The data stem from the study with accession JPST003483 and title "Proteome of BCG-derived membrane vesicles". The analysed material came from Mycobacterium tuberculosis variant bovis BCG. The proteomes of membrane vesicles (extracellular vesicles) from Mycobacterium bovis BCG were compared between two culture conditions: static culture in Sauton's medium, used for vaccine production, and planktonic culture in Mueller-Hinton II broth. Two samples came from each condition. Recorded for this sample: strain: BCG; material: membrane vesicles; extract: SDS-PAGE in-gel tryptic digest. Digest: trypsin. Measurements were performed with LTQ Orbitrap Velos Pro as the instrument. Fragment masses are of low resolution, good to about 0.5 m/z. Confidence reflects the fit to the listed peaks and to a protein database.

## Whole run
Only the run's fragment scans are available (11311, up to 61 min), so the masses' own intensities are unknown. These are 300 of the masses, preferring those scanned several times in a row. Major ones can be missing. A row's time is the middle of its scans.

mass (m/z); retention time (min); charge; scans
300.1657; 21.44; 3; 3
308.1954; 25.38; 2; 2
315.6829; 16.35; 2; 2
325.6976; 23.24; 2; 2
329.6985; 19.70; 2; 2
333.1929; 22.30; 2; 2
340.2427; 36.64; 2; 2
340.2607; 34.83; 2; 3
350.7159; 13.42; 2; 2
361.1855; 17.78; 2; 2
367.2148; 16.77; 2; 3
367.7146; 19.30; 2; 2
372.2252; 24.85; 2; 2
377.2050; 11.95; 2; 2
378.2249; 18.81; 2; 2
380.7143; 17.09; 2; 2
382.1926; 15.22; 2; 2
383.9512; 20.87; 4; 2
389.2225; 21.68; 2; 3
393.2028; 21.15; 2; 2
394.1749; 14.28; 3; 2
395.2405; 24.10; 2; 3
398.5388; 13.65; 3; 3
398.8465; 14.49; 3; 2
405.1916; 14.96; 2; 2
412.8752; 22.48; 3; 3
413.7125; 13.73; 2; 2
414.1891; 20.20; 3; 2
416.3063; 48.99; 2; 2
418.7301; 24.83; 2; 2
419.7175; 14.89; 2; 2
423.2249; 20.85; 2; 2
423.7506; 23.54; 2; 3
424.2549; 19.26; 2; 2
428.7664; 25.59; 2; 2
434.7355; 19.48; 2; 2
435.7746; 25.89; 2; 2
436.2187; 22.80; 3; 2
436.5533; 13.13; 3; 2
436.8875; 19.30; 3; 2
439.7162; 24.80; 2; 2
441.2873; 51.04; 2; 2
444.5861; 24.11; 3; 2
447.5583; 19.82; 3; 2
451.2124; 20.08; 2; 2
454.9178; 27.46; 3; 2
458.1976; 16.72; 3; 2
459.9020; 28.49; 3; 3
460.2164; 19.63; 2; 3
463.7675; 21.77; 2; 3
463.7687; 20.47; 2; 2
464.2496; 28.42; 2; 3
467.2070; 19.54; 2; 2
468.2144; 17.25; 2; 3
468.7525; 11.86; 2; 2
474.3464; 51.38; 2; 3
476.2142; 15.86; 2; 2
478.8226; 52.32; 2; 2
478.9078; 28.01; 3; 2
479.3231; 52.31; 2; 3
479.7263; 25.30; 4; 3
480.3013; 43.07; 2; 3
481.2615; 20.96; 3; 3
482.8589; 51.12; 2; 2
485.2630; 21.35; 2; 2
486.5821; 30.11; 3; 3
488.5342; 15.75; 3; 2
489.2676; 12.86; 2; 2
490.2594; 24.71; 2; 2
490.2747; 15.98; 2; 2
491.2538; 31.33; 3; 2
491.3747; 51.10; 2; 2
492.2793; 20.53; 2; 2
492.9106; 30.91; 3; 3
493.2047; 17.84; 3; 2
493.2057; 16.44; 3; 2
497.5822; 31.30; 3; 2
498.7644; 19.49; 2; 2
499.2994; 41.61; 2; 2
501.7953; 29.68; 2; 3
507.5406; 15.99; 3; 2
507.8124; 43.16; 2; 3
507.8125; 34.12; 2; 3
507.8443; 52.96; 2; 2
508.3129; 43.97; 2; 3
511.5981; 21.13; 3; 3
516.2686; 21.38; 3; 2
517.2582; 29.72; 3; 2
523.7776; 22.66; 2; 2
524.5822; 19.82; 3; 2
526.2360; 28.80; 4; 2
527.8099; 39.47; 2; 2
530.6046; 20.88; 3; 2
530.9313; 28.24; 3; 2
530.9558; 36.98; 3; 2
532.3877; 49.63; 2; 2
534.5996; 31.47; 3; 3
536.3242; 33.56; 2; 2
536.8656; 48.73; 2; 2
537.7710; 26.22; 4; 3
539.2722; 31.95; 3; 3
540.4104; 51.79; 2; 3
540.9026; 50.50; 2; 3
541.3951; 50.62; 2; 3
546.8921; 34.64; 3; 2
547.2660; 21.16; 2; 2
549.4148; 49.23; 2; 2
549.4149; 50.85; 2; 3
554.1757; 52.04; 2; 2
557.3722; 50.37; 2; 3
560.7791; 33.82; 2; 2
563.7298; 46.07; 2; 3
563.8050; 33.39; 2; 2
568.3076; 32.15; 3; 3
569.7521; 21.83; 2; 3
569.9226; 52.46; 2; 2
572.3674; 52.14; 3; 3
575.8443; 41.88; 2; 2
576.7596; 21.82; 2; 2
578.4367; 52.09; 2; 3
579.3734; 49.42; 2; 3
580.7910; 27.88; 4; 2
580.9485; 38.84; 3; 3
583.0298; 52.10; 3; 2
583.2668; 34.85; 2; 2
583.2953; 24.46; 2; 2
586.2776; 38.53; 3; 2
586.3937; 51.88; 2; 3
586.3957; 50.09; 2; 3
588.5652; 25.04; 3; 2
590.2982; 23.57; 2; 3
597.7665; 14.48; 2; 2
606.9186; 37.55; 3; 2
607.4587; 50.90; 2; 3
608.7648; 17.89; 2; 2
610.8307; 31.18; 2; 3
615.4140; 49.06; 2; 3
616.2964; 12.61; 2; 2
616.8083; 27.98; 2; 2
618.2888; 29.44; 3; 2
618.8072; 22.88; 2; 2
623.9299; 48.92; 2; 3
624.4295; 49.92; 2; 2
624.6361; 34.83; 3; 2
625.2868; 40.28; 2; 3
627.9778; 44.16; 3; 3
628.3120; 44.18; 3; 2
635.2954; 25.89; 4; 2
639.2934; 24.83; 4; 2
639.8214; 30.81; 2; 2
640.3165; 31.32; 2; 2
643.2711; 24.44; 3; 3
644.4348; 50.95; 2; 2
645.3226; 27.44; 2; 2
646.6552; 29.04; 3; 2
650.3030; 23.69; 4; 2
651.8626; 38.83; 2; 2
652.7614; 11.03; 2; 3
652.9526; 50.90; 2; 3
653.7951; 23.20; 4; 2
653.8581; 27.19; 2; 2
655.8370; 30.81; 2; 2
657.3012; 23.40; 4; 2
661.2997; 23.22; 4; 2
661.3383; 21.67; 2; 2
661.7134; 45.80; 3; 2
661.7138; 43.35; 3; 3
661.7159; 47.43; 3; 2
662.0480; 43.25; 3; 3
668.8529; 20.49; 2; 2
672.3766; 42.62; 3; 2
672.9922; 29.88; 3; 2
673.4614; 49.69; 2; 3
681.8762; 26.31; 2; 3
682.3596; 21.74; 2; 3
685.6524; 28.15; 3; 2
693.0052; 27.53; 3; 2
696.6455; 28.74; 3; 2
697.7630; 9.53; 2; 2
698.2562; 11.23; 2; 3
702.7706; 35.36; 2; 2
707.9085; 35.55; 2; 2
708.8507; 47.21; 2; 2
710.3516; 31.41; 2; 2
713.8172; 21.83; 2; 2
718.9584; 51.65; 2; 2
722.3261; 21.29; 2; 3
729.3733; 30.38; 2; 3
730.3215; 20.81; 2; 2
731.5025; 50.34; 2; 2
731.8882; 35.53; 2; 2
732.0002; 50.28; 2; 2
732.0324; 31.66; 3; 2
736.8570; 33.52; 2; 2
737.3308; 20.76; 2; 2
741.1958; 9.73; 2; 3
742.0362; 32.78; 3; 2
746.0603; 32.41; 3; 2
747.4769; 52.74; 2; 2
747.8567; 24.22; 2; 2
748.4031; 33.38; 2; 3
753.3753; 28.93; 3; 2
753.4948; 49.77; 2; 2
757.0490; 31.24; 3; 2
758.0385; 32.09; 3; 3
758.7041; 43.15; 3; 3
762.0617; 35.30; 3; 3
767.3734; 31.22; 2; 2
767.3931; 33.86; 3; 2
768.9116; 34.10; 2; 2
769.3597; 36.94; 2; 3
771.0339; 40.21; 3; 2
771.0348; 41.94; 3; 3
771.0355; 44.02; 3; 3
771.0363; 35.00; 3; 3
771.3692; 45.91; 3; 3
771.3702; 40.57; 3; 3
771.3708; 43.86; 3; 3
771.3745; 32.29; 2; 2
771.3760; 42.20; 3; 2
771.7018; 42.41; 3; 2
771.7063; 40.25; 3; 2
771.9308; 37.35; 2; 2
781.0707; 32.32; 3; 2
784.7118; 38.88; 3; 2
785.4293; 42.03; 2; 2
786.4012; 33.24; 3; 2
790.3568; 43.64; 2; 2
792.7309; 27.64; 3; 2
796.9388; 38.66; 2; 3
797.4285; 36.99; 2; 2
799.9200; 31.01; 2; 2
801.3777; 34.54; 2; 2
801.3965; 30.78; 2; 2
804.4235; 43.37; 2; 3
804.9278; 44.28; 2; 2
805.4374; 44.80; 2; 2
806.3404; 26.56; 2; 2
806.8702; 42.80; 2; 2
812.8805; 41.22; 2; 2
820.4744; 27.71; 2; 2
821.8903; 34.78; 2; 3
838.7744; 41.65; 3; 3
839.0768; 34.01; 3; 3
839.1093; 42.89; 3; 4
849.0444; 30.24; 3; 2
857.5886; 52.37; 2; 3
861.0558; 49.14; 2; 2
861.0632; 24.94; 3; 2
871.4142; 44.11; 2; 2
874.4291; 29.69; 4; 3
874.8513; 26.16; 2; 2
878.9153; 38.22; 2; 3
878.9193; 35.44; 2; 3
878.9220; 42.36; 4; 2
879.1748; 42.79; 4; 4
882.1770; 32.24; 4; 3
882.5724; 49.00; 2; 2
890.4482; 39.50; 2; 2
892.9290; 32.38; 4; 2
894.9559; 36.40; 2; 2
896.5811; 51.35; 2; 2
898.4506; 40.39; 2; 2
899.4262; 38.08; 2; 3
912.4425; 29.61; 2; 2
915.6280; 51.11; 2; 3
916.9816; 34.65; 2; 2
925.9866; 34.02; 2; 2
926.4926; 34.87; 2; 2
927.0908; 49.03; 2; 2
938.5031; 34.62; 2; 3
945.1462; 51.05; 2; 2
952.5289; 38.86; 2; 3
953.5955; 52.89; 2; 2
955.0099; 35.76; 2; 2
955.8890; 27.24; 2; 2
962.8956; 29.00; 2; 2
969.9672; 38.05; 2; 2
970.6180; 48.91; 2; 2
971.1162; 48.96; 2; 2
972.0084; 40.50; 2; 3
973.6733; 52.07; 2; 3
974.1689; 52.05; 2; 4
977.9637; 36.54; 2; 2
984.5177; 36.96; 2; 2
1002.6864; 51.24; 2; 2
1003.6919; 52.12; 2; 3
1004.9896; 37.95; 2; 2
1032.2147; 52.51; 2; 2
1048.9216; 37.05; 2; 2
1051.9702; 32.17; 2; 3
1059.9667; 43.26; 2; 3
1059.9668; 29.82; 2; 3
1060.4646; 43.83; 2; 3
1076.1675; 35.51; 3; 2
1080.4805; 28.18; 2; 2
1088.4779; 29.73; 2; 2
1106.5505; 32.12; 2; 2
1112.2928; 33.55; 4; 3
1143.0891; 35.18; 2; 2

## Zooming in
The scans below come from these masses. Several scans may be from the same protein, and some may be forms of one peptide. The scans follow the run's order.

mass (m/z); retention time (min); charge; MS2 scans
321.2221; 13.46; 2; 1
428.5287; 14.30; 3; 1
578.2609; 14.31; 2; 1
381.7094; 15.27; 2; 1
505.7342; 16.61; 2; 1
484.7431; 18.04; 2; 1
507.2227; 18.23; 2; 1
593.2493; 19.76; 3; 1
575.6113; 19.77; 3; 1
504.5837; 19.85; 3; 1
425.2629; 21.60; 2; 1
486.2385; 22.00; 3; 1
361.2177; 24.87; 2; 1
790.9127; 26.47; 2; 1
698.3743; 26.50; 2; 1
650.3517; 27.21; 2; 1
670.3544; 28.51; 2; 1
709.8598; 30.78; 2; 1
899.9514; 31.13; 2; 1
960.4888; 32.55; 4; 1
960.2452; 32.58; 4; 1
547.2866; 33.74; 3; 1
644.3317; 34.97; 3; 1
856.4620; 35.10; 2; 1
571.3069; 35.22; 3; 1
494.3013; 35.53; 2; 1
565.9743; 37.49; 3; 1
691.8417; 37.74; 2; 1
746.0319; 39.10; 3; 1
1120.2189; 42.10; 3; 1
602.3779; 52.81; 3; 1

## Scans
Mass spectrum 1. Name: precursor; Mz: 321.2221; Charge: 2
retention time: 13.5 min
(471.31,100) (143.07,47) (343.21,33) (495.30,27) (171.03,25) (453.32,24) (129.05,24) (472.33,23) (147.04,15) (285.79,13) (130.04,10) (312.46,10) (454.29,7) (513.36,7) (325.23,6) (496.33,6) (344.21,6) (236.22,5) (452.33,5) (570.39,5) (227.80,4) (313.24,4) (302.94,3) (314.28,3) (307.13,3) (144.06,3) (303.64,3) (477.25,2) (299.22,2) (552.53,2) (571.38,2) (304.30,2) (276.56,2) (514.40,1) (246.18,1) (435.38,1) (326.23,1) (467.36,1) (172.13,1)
Match: unknown

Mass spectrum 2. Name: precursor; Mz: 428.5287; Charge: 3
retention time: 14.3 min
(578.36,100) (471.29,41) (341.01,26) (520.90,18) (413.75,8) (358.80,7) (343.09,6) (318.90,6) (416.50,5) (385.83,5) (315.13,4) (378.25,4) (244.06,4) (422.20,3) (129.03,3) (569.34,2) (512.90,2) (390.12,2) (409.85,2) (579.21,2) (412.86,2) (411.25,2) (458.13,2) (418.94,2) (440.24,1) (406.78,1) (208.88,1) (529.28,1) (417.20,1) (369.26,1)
Match: GADVDAGGSQHNR
Probability: 90%
Labelled peaks: y7++ = 378.25, y8++ = 413.75, y9++ = 471.29, y10++ = 520.90, y11++ = 578.36, b2 = 129.03, b3 = 244.06, b4 = 343.09, y11-H2O++ = 569.34, y6-H2O++ or y6-NH3++ = 341.01

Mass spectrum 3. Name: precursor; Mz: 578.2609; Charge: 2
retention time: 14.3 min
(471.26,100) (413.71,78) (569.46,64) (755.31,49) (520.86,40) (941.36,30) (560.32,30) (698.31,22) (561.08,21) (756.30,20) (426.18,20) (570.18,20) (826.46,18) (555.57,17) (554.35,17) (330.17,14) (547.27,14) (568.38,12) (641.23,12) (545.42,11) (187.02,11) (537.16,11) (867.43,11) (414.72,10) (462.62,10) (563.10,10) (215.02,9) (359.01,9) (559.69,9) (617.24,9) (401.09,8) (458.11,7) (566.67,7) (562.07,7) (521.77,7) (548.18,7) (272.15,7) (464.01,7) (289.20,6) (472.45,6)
Relative to scan 2, the neutral mass is about 128.06 Da lighter. Shared peaks include scan 2's y8++, y9++ and y10++. Shifted by that mass: that scan's b4 to 215.02 (b2 here).
Match: DVDAGGSQHNR
Probability: 99%
Labelled peaks: y2 = 289.20, y3 = 426.18, y4 = 554.35, y5 = 641.23, y6 = 698.31, y7 = 755.31, y8 = 826.46, y8++ = 413.71, y9 = 941.36, y9++ = 471.26, y10++ = 520.86, b2 = 215.02, b3 = 330.17, b4 = 401.09, b5 = 458.11, b9 = 867.43, y2-NH3 = 272.15, y4-NH3 = 537.16, a2 = 187.02, precursor-H2O++ = 569.46, y7 13C = 756.30

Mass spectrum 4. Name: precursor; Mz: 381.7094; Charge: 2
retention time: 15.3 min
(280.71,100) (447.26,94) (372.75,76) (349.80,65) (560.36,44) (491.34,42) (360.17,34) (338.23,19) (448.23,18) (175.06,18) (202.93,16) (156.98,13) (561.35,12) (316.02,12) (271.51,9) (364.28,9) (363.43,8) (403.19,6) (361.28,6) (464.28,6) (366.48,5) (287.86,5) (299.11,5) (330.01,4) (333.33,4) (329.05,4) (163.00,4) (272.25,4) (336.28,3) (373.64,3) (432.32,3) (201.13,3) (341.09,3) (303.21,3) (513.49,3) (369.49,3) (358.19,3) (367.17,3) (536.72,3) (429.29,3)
Match: SDLSGKR
Probability: 99%
Labelled peaks: y2 = 303.21, y3 = 360.17, y4 = 447.26, y5 = 560.36, y5++ = 280.71, y6++ = 338.23, b2 = 202.93, b3 = 316.02, b4 = 403.19, y1-H2O = 156.98, y4-H2O = 429.29, y1 or a2 = 175.06, precursor-H2O++ = 372.75, y3 13C = 361.28, y4 13C = 448.23, y5 13C = 561.35

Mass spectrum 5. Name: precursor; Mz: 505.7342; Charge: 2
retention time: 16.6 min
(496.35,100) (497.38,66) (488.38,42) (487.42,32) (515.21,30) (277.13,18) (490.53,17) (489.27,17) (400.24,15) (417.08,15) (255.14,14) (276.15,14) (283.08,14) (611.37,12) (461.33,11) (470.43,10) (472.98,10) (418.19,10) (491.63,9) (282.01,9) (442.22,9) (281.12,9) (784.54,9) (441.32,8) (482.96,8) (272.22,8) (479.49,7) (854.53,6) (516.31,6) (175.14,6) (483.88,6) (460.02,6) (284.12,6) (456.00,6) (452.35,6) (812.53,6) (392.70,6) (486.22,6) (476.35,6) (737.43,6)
Match: RQDDFSSR
Probability: 95%
Labelled peaks: y1 = 175.14, y4 = 496.35, y5 = 611.37, y7 = 854.53, b3 = 400.24, b4 = 515.21, b4 13C = 516.31

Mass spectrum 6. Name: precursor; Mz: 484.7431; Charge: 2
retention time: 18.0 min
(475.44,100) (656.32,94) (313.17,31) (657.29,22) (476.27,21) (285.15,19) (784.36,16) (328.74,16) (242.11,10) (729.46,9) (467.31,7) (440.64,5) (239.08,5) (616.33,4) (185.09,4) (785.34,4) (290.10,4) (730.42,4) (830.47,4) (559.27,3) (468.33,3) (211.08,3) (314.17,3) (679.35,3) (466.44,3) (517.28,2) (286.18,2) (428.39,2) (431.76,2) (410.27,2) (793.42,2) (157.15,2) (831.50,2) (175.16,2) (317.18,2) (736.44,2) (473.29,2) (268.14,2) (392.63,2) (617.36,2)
Match: LAGAPPGDDR
Probability: 99%
Labelled peaks: y1 = 175.16, y2 = 290.10, y5 = 559.27, y6 = 656.32, y6++ = 328.74, y8 = 784.36, y9++ = 428.39, b2 = 185.09, b3 = 242.11, b4 = 313.17, b5 = 410.27, b8 = 679.35, a4 = 285.15, precursor-H2O++ = 475.44, y6 13C = 657.29, y8 13C = 785.34

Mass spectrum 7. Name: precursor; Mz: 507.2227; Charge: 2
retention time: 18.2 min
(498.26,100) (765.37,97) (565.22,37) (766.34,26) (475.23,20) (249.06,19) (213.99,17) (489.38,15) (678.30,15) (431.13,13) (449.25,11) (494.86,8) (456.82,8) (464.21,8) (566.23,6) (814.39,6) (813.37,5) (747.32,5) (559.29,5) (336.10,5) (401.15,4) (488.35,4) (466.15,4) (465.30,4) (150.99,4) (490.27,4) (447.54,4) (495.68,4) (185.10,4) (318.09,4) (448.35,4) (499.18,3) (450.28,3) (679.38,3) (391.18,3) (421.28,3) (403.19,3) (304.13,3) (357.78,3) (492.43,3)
Match: TM[+15.9949]SITC[+57.0215]ER
Probability: 99%
Labelled peaks: y2 = 304.13, y3 = 464.21, y4 = 565.22, y5 = 678.30, y6 = 765.37, y7++ = 456.82, b2 = 249.06, b3 = 336.10, b4 = 449.25, y6-H2O = 747.32, b3-H2O = 318.09, b4-H2O = 431.13, a4 = 421.28, precursor-H2O++ = 498.26, b4 13C = 450.28, y4 13C = 566.23, y5 13C = 679.38, y6 13C = 766.34

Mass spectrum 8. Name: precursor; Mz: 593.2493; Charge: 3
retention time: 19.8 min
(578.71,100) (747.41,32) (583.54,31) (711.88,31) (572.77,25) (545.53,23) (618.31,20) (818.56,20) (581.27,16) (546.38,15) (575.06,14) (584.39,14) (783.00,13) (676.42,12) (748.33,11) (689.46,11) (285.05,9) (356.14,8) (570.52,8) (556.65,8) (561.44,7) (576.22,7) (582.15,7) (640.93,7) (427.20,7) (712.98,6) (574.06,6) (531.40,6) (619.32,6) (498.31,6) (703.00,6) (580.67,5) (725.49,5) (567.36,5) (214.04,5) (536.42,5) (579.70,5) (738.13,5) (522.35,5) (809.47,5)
Match: AAAAAAADPGPGDAPTSASR, carrying an iron(III) ion in place of three protons (+52.911 Da) at an undetermined site
Probability: 40%
Lower-ranked matches: another sequence or form 60%
Labelled peaks: y6 = 618.31, y7 = 689.46, y12++ = 556.65, y13++ = 640.93, y14++ = 676.42, y15++ = 711.88, y16++ = 747.41, y17++ = 783.00, y18++ = 818.56, b3 = 214.04, b4 = 285.05, b5 = 356.14, b6 = 427.20, b7 = 498.31, b13++ = 545.53, b14++ = 580.67, y6 13C = 619.32

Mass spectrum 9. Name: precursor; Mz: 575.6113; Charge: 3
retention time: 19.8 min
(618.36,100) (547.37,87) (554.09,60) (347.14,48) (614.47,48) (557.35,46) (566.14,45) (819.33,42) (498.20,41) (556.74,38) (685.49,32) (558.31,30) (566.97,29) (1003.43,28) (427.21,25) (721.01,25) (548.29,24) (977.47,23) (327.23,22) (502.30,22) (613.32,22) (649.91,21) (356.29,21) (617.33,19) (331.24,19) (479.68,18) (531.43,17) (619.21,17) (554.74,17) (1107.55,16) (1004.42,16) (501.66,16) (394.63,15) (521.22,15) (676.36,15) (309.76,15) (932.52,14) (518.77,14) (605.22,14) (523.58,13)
Match: AAAAAAADPGPGDAPTSASR
Probability: 90%
Labelled peaks: y5 = 521.22, y6 = 618.36, y6++ = 309.76, y10++ = 479.68, y12++ = 556.74, y13++ = 614.47, y14++ = 649.91, y15++ = 685.49, y16++ = 721.01, b5 = 356.29, b6 = 427.21, b7 = 498.20, b8 = 613.32, b13++ = 518.77, b14 = 1107.55, b14++ = 554.09, y15-H2O++ = 676.36, y6 13C = 619.21

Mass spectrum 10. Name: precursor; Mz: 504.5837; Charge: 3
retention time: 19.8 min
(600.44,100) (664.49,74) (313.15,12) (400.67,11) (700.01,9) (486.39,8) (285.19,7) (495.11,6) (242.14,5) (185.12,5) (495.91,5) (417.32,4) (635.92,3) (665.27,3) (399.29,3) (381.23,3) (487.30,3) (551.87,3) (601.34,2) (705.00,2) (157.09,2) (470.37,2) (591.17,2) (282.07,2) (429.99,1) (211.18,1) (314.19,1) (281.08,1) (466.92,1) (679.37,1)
Relative to scan 6, this peptide measures about 543.26 Da heavier. Recurring here: that scan's b2, b3, b4 and b8. Shifted by that mass, divided by the ion's charge: that scan's y6++ to 600.44 (y11++ here), y9++ to 700.01 (y14++ here).
Match: LAGAPPGDDRVGAC[+57.0215]R
Probability: 98%
Labelled peaks: y7++ = 417.32, y10++ = 551.87, y11++ = 600.44, y11+++ = 400.67, y12++ = 635.92, y13++ = 664.49, y14++ = 700.01, b2 = 185.12, b3 = 242.14, b4 = 313.15, b8 = 679.37, a4 = 285.19

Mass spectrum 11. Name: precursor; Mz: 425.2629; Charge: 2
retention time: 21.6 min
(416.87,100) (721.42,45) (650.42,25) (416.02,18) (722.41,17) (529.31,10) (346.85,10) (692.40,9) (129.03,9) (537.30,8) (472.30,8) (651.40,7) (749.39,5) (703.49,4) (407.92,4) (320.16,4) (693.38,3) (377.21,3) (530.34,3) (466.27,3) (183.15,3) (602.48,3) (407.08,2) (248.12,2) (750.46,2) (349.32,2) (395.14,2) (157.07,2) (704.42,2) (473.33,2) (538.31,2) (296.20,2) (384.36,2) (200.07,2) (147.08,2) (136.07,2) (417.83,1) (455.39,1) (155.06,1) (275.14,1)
Match: KALAAFTK
Probability: 99%
Labelled peaks: y1 = 147.08, y2 = 248.12, y3 = 395.14, y4 = 466.27, y5 = 537.30, y6 = 650.42, y7 = 721.42, b5 = 455.39, b6 = 602.48, y1-H2O = 129.03, y3-H2O = 377.21, b2-NH3 = 183.15, b3-NH3 = 296.20, precursor-H2O++ = 416.02, y5 13C = 538.31, y6 13C = 651.40, y7 13C = 722.41

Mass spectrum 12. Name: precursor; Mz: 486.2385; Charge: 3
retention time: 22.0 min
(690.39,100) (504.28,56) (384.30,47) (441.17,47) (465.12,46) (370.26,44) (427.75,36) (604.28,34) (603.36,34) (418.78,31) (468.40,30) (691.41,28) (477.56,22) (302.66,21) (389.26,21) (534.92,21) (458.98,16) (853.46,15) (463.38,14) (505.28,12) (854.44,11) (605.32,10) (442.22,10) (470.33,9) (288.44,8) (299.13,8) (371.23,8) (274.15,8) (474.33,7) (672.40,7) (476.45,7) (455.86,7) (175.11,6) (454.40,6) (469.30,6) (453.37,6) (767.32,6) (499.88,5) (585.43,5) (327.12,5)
Match: M[+15.9949]RHYYSVDTIR
Probability: 99%
Labelled peaks: y1 = 175.11, y3 = 389.26, y4 = 504.28, y5 = 603.36, y6 = 690.39, y7 = 853.46, b3 = 441.17, b4 = 604.28, b5 = 767.32, b5++ = 384.30, b7++ = 477.56, b8++ = 534.92, y6-H2O = 672.40, y8-H2O++ = 499.88, b7-H2O++ = 468.40, b4++ or y5++ = 302.66, b3 13C = 442.22, y4 13C = 505.28, b4 13C = 605.32, y6 13C = 691.41

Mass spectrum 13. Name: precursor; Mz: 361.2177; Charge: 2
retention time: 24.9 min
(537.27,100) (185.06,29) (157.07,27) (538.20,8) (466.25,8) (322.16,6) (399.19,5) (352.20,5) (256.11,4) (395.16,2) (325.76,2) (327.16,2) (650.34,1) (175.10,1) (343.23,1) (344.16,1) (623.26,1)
Relative to scan 11, this peptide measures about 128.09 Da lighter. Shared peaks include that scan's y3, y4 and y5. Moved by the same mass: scan 11's b5 to 327.16 (b4 here).
Match: ALAAFTK
Probability: 99%
Labelled peaks: y3 = 395.16, y4 = 466.25, y5 = 537.27, y6++ = 325.76, b2 = 185.06, b3 = 256.11, b4 = 327.16, a2 = 157.07, precursor-H2O++ = 352.20, y5 13C = 538.20

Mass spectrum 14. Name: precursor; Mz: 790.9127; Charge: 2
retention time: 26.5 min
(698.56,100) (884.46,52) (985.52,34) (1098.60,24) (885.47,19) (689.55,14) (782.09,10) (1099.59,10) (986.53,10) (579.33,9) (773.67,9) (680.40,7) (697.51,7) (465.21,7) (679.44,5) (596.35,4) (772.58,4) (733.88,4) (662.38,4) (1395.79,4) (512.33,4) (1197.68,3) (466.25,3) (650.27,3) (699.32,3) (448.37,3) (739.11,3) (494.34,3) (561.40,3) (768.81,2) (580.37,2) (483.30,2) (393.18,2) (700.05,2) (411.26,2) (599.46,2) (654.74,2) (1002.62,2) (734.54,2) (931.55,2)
Match: NAPTVLTPHAGEFAR
Probability: 99%
Labelled peaks: y3 = 393.18, y6 = 650.27, y8 = 884.46, y9 = 985.52, y10 = 1098.60, y11 = 1197.68, y11++ = 599.46, y13 = 1395.79, y13++ = 698.56, y14++ = 733.88, b5 = 483.30, b6 = 596.35, b7 = 697.51, b9 = 931.55, b10 = 1002.62, y5-H2O = 561.40, y13-H2O++ = 689.55, b5-H2O = 465.21, b7-H2O = 679.44, b7-NH3 = 680.40, y5 or b6-NH3 = 579.33, precursor-H2O++ = 782.09, y8 13C = 885.47, y9 13C = 986.53, y10 13C = 1099.59

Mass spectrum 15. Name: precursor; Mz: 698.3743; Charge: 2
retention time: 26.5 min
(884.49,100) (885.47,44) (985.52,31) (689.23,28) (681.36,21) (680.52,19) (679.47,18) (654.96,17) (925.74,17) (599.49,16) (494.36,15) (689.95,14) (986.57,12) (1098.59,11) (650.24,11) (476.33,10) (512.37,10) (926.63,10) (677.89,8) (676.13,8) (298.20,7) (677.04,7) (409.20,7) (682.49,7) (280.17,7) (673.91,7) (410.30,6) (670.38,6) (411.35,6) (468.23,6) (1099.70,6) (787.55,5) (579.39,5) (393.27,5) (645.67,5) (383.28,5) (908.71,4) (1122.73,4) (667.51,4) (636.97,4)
Compared with scan 14, this peptide measures about 185.08 Da lighter. The peaks in common include that scan's y8, y9, y10 and y11++. Shifted by that mass: that scan's b5 to 298.20 (b3 here), b7 to 512.37 (b5 here).
Match: PTVLTPHAGEFAR
Probability: 99%
Labelled peaks: y5 = 579.39, y7 = 787.55, y8 = 884.49, y9 = 985.52, y10 = 1098.59, y11++ = 599.49, b3 = 298.20, b5 = 512.37, b3-H2O = 280.17, b5-H2O = 494.36, a4 = 383.28, y6 or y12++ = 650.24, precursor-H2O++ = 689.23, y8 13C = 885.47, y9 13C = 986.57, y10 13C = 1099.70

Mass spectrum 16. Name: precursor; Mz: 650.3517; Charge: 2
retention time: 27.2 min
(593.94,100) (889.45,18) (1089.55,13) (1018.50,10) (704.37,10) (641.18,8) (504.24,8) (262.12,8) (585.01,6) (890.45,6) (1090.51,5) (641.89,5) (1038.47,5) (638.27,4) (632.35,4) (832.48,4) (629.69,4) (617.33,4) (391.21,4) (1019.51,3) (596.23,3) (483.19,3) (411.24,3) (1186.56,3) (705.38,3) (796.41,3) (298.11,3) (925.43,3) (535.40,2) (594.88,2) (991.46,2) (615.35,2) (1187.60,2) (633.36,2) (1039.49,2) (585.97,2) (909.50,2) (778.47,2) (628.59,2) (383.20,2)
Match: IPAEGQSILESR
Probability: 99%
Labelled peaks: y2 = 262.12, y3 = 391.21, y4 = 504.24, y5 = 617.33, y6 = 704.37, y7 = 832.48, y8 = 889.45, y9 = 1018.50, y10 = 1089.55, y11 = 1186.56, y11++ = 593.94, b4 = 411.24, b6 = 596.23, b8 = 796.41, b9 = 909.50, b10 = 1038.47, b8-H2O = 778.47, a4 = 383.20, precursor-H2O++ = 641.18, y6 13C = 705.38, y8 13C = 890.45, y9 13C = 1019.51, b10 13C = 1039.49, y10 13C = 1090.51, y11 13C = 1187.60

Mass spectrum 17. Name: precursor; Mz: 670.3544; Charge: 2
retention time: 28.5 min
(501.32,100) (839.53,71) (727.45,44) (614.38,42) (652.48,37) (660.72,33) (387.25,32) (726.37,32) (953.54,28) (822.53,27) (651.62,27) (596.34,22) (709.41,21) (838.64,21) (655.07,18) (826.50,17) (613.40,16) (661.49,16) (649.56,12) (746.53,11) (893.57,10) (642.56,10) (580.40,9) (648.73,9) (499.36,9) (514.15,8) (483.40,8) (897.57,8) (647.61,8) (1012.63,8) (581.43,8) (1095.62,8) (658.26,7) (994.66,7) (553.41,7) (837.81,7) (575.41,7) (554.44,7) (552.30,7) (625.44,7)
Match: [+57.0215]-GAAADAVLLNPDR
Probability: 70%
Lower-ranked matches: another sequence or form 30%
Labelled peaks: y3 = 387.25, y4 = 501.32, y5 = 614.38, y6 = 727.45, y7 = 826.50, y8 = 897.57, y9 = 1012.63, b6 = 514.15, b8 = 726.37, b9 = 839.53, b10 = 953.54, y5-H2O = 596.34, y6-H2O = 709.41, y9-H2O = 994.66, b7 or y12++ = 613.40

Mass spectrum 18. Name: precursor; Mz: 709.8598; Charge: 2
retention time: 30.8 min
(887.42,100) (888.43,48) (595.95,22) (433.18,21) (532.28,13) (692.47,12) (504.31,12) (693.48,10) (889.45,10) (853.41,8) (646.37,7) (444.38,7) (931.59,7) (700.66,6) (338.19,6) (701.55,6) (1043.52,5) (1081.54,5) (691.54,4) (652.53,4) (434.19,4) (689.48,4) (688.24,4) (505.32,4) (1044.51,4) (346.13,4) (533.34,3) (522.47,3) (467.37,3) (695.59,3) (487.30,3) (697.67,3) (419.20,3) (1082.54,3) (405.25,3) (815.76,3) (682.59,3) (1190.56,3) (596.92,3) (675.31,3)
Match: DIFGVPSHVEYR
Probability: 99%
Labelled peaks: y2 = 338.19, y7 = 887.42, y7++ = 444.38, y9 = 1043.52, y10 = 1190.56, y10++ = 595.95, y11++ = 652.53, b4 = 433.18, b5 = 532.28, b8 = 853.41, b10 = 1081.54, a4 = 405.25, a5 = 504.31, b4 13C = 434.19, b5 13C = 533.34, y7 13C = 888.43, y9 13C = 1044.51, b10 13C = 1082.54

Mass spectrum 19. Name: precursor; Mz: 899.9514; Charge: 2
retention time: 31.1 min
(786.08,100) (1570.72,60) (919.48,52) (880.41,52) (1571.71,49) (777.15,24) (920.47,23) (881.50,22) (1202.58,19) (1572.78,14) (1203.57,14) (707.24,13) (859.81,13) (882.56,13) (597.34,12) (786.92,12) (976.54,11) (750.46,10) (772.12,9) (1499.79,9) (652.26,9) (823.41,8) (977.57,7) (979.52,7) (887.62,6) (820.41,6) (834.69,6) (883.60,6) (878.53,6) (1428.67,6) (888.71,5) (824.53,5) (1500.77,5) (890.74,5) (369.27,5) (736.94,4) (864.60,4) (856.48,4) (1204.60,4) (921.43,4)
Match: THGAGPADLVGPEPEAAPL
Probability: 99%
Labelled peaks: y6 = 597.34, y8 = 823.41, y9 = 880.41, y10 = 979.52, b8 = 707.24, b9 = 820.41, b10 = 919.48, b11 = 976.54, b13 = 1202.58, b15 = 1428.67, b16 = 1499.79, b16++ = 750.46, b17 = 1570.72, b17++ = 786.08, y8 13C = 824.53, y9 13C = 881.50, b10 13C = 920.47, b11 13C = 977.57, b13 13C = 1203.57, b16 13C = 1500.77, b17 13C = 1571.71

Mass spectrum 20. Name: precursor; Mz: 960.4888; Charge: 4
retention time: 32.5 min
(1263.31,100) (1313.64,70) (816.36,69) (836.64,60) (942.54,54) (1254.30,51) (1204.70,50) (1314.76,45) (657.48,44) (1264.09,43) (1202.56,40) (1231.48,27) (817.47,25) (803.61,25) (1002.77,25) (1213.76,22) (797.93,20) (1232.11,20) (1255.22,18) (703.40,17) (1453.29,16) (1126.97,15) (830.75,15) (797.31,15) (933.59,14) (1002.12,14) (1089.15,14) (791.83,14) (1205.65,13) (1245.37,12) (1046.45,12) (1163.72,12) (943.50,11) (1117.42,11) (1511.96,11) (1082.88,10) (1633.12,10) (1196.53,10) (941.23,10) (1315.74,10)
Match: FSQASVDSPRPAGEVTGTN[+0.9840]PPAGTTVPVDSVIELQVSK
Probability: 45%
Lower-ranked matches: FSQ[+0.9840]ASVDSPRPAGEVTGTNPPAGTTVPVDSVIELQVSK 15%; FSQASVDSPRPAGEVTGTNPPAGTTVPVDSVIELQVSK via the M+1 peak 15%; another sequence or form 25%
Labelled peaks, taking the likeliest candidate: y6 = 703.40, y7 = 816.36, y9 = 1002.77, y10 = 1117.42, y12 = 1313.64, y12++ = 657.48, y16++ = 836.64, y36+++ = 1202.56, y37+++ = 1231.48, b24++ = 1163.72, b26++ = 1263.31, b33++ = 1633.12, y7 13C = 817.47, y12 13C = 1314.76

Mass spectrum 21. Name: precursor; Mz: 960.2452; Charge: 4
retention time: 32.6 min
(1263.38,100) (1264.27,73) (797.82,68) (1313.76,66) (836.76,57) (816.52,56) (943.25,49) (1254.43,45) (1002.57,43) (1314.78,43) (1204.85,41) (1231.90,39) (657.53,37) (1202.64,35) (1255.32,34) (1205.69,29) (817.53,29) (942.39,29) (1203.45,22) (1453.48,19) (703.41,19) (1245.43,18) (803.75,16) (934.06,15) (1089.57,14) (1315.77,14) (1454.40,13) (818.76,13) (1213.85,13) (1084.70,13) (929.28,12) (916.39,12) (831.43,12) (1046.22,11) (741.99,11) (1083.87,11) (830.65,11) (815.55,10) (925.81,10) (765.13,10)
Match: FSQASVDSPRPAGEVTGTNPPAGTTVPVDSVIELQVSK
Probability: 60%
Lower-ranked matches: another sequence or form 40%
Labelled peaks: y6 = 703.41, y7 = 816.52, y9 = 1002.57, y12 = 1313.76, y12++ = 657.53, y16++ = 836.76, b15++ = 765.13, b16++ = 815.55, b22++ = 1083.87, b25++ = 1213.85, b26++ = 1263.38, b19-H2O++ = 942.39, b30-H2O++ = 1453.48, b25-H2O++ or y24++ = 1204.85, y7 13C = 817.53, y12 13C = 1314.78

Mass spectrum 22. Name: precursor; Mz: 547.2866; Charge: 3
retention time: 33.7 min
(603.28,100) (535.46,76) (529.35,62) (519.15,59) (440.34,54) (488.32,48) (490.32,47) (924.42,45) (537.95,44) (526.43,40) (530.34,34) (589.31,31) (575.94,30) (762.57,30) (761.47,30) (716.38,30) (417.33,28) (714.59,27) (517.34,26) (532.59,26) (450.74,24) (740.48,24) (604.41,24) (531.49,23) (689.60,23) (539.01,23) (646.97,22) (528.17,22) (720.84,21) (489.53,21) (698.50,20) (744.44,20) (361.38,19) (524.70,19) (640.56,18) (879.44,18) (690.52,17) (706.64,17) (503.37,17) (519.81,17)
Match: LVNFSTVYLDANQR
Probability: 99%
Labelled peaks: y3 = 417.33, y4 = 488.32, y5 = 603.28, y6 = 716.38, y7 = 879.44, y7++ = 440.34, y12++ = 714.59, b7 = 761.47, b8 = 924.42, b9++ = 519.15, b7-NH3 = 744.44, y5 13C = 604.41

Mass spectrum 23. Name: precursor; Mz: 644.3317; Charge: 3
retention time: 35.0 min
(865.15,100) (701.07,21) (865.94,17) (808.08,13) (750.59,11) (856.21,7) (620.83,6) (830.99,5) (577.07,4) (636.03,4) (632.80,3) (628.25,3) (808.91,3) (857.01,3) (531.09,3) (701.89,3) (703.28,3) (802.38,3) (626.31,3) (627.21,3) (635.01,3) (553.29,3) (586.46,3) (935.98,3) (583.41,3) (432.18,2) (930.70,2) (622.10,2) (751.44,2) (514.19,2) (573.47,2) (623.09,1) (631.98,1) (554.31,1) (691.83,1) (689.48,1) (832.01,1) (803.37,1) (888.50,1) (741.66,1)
Match: AMNDVETAALIVGGHTFGK
Probability: 99%
Labelled peaks: y7 = 703.28, y8 = 802.38, y14++ = 701.07, y15++ = 750.59, y16++ = 808.08, y17++ = 865.15, b4 = 432.18, b5 = 531.09, y6-H2O = 628.25, y8 13C = 803.37

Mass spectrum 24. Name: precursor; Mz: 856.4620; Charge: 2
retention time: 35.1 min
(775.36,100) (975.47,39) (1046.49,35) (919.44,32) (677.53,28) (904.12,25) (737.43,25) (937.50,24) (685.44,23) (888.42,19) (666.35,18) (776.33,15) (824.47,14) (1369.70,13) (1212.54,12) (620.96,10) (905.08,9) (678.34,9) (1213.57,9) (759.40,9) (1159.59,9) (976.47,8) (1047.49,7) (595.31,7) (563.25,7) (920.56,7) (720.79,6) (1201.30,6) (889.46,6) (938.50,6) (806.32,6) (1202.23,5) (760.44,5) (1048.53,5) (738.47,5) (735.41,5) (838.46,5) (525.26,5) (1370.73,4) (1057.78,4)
Match: AAEAPLLASLPDGALM[+15.9949]R
Probability: 99%
Labelled peaks: y5 = 563.25, y6 = 678.34, y7 = 775.36, y8 = 888.42, y9 = 975.47, y10 = 1046.49, y11 = 1159.59, y13 = 1369.70, y13++ = 685.44, y14++ = 720.79, b7 = 666.35, b8 = 737.43, b9 = 824.47, b10 = 937.50, b9-H2O = 806.32, b10-H2O = 919.44, a6 = 525.26, b8 13C = 738.47, y7 13C = 776.33, y8 13C = 889.46, b10-H2O 13C = 920.56, b10 13C = 938.50, y9 13C = 976.47, y10 13C = 1047.49, y13 13C = 1370.73

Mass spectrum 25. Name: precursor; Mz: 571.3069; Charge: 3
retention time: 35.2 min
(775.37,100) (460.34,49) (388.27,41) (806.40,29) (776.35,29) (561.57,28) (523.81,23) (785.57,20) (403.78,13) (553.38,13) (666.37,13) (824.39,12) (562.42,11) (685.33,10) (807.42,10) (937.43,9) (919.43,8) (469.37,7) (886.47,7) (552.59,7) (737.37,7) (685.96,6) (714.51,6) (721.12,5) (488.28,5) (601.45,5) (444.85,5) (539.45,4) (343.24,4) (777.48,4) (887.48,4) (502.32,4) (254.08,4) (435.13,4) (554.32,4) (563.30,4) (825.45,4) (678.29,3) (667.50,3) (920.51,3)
The same neutral mass as scan 24, at another charge and at about the same time. Shared peaks include scan 24's b7, b8, b9, b10, y6, y7, y13++ and y14++.
Match: AAEAPLLASLPDGALM[+15.9949]R
Probability: 99%
Labelled peaks: y3 = 435.13, y6 = 678.29, y7 = 775.37, y7++ = 388.27, y8++ = 444.85, y10++ = 523.81, y13++ = 685.33, y14++ = 721.12, y15++ = 785.57, b4 = 343.24, b6 = 553.38, b7 = 666.37, b8 = 737.37, b9 = 824.39, b10 = 937.43, b10++ = 469.37, b9-H2O = 806.40, b9-H2O++ = 403.78, b10-H2O = 919.43, b10-H2O++ = 460.34, b6 13C = 554.32, b7 13C = 667.50, y7 13C = 776.35, b9-H2O 13C = 807.42, b9 13C = 825.45, b10-H2O 13C = 920.51

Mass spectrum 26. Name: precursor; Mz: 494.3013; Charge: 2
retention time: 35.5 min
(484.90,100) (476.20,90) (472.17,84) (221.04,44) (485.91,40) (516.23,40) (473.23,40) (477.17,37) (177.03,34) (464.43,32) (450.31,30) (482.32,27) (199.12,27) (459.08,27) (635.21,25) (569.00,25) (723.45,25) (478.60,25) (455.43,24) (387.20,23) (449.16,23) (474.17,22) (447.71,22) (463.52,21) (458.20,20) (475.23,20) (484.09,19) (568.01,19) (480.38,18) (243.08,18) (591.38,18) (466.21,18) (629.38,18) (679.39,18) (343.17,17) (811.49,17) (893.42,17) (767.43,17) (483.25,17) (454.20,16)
Match: none found

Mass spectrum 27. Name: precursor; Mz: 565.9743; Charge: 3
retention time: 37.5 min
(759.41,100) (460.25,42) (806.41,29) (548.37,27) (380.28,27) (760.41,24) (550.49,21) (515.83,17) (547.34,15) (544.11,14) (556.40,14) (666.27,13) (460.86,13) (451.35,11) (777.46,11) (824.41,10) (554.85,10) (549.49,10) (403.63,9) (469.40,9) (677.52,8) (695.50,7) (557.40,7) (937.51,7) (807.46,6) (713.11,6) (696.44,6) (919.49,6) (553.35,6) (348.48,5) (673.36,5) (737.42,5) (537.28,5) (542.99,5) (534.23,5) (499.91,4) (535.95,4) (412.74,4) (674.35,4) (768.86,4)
Against scan 25, this peptide measures about 16.00 Da lighter. Shared peaks include scan 25's b6, b7, b8, b9, b10 and b10++. Moved by the same mass, divided by the ion's charge: that scan's y7 to 759.41, y7++ to 380.28, y10++ to 515.83, y13++ to 677.52, y14++ to 713.11.
Match: AAEAPLLASLPDGALMR
Probability: 99%
Labelled peaks: y5 = 547.34, y7 = 759.41, y7++ = 380.28, y10++ = 515.83, y13++ = 677.52, y14++ = 713.11, y15++ = 777.46, b6 = 553.35, b7 = 666.27, b8 = 737.42, b9 = 824.41, b9++ = 412.74, b10 = 937.51, b10++ = 469.40, b9-H2O = 806.41, b9-H2O++ = 403.63, b10-H2O = 919.49, b10-H2O++ = 460.25, y7 13C = 760.41, b9-H2O 13C = 807.46

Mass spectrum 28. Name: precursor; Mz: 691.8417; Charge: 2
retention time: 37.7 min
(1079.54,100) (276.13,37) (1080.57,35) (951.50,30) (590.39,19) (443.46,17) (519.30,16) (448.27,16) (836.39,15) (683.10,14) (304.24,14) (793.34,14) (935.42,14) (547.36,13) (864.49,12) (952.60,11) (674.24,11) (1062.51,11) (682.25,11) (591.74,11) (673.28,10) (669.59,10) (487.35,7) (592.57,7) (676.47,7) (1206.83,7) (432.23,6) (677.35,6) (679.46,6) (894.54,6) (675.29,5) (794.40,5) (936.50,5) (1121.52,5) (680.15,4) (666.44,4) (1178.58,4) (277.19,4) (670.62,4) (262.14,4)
Match: [+57.0215]-FVQDFVAAWDK
Probability: 85%
Lower-ranked matches: another sequence or form 15%
Labelled peaks: y2 = 262.14, y3 = 448.27, y4 = 519.30, y5 = 590.39, y7 = 836.39, y8 = 951.50, y9 = 1079.54, y10 = 1178.58, b2 = 304.24, b3 = 432.23, b4 = 547.36, b6 = 793.34, b7 = 864.49, b8 = 935.42, b9 = 1121.52, y9-NH3 = 1062.51, b5-H2O = 676.47, a2 = 276.13, a5 = 666.44, precursor-H2O++ = 683.10, b6 13C = 794.40, b8 13C = 936.50, y8 13C = 952.60, y9 13C = 1080.57

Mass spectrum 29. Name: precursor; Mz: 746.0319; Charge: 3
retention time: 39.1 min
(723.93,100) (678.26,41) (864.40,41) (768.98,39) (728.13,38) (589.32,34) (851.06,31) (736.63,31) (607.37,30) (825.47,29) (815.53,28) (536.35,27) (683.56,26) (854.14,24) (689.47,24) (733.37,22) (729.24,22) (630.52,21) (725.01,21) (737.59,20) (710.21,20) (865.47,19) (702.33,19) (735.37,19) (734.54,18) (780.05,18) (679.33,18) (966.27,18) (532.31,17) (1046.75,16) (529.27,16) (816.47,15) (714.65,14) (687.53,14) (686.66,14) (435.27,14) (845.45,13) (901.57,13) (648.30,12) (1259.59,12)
Match: VC[+57.0215]AVVGSGDNGGDALWAATFLR
Probability: 90%
Labelled peaks: y3 = 435.27, y4 = 536.35, y5 = 607.37, y6 = 678.26, y7 = 864.40, b5 = 529.27, b9 = 845.45, b14 = 1259.59, b15++ = 686.66, b16++ = 780.05, b17++ = 815.53, b18++ = 851.06, b19++ = 901.57, y5-H2O = 589.32, a8 = 702.33, b14++ or y12-H2O++ = 630.52, y6 13C = 679.33, y7 13C = 865.47

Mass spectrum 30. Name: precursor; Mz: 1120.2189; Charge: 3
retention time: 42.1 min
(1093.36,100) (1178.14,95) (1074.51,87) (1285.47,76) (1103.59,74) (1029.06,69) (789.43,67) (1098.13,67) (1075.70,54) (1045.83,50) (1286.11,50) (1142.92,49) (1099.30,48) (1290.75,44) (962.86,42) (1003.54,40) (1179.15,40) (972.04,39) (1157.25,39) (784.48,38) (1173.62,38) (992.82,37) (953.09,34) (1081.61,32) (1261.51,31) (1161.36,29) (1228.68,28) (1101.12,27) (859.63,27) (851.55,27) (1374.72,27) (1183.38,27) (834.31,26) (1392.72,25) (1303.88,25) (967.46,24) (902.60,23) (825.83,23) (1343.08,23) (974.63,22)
Match: VLHQNPAVADPM[+15.9949]GAAFDYAAEVATIDVDALTR via the M+1 peak
Probability: 55%
Lower-ranked matches: VLHQN[+0.9840]PAVADPM[+15.9949]GAAFDYAAEVATIDVDALTR 20%; VLHQ[+0.9840]NPAVADPM[+15.9949]GAAFDYAAEVATIDVDALTR 10%; another sequence or form 15%
Labelled peaks, taking the likeliest candidate: y7 = 789.43, y8 = 902.60, y9 = 1003.54, y10 = 1074.51, y11 = 1173.62, y22++ = 1157.25, b8 = 859.63, b19++ = 992.82, b21++ = 1093.36, b22++ = 1142.92, b23++ = 1178.14, b24++ = 1228.68, b25++ = 1285.47, b26++ = 1343.08, y27-H2O++ = 1374.72, y10 13C = 1075.70

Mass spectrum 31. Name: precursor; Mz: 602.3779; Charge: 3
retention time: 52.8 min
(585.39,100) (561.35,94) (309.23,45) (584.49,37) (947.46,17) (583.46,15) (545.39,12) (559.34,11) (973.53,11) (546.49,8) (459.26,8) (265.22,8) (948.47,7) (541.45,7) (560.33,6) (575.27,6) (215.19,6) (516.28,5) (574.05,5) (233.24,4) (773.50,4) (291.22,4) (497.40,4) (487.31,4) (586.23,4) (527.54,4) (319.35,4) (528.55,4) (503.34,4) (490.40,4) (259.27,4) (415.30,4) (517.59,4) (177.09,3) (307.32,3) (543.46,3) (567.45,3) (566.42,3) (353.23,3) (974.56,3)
Match: not identified

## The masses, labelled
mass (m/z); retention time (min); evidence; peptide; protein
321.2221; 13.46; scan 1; unknown; -
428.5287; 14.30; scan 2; GADVDAGGSQHNR; pknB
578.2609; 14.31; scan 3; DVDAGGSQHNR; pknB
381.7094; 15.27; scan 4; SDLSGKR; peb1A
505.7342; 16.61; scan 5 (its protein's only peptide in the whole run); RQDDFSSR; lgt (rests on one peptide)
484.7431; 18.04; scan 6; LAGAPPGDDR; nnr
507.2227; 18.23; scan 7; TM[+15.9949]SITC[+57.0215]ER; peb1A
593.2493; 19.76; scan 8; AAAAAAADPGPGDAPTSASR with an iron(III) ion in place of three protons (+52.911 Da) (unlocalised) (only a guess); a variant or close relative of nnr, if the peptide is right
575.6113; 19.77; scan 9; AAAAAAADPGPGDAPTSASR; a variant or close relative of nnr
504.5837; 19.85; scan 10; LAGAPPGDDRVGAC[+57.0215]R; nnr
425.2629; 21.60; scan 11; KALAAFTK; nnr
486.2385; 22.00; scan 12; M[+15.9949]RHYYSVDTIR; nnr
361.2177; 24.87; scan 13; ALAAFTK; nnr
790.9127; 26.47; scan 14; NAPTVLTPHAGEFAR; nnr
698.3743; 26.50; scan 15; PTVLTPHAGEFAR; nnr
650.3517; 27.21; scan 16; IPAEGQSILESR; secY
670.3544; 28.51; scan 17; [+57.0215]-GAAADAVLLNPDR (uncertain); nnr, if the peptide is right
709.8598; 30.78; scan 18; DIFGVPSHVEYR; peb1A
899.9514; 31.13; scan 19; THGAGPADLVGPEPEAAPL; katG
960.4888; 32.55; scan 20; FSQASVDSPRPAGEVTGTN[+0.9840]PPAGTTVPVDSVIELQVSK (only a guess); pknB, if the peptide is right
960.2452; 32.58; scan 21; FSQASVDSPRPAGEVTGTNPPAGTTVPVDSVIELQVSK (uncertain); pknB, if the peptide is right
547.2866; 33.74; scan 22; LVNFSTVYLDANQR; peb1A
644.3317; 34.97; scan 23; AMNDVETAALIVGGHTFGK; katG
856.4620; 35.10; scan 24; AAEAPLLASLPDGALM[+15.9949]R; nnr
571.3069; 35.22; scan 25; AAEAPLLASLPDGALM[+15.9949]R; nnr
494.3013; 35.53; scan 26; unknown; -
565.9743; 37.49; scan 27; AAEAPLLASLPDGALMR; nnr
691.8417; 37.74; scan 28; [+57.0215]-FVQDFVAAWDK; katG
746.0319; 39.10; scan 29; VC[+57.0215]AVVGSGDNGGDALWAATFLR; nnr
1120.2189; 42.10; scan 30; VLHQNPAVADPM[+15.9949]GAAFDYAAEVATIDVDALTR via the M+1 peak (modification uncertain); katG
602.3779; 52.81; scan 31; unknown; -

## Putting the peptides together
- Scans 2 and 3: 2 peptides of Serine/threonine-protein kinase PknB (pknB, P9WI81). These scans cover residues 590-602 of its 626 residues. Scans 20 and 21 may belong here too.
- Scans 4, 7, 18 and 22: 4 peptides of Glutamine-binding lipoprotein glnH (peb1A, A0A654TKQ8). These scans cover residues 96-107, 129-136, 139-152 and 165-171 of its 295 residues.
- Scans 6, 9, 10, 11, 12, 13, 14, 15, 24, 25, 27 and 29: 10 peptides of Bifunctional NAD(P)H-hydrate repair enzyme Nnr (nnr, P9WF11) or of its close relatives. Scans 8 and 17 may belong here too.
- Scans 19, 23, 28 and 30: 4 peptides of Catalase-peroxidase (katG, P9WIE5). These scans cover residues 47-78, 256-293 and 720-730 of its 740 residues.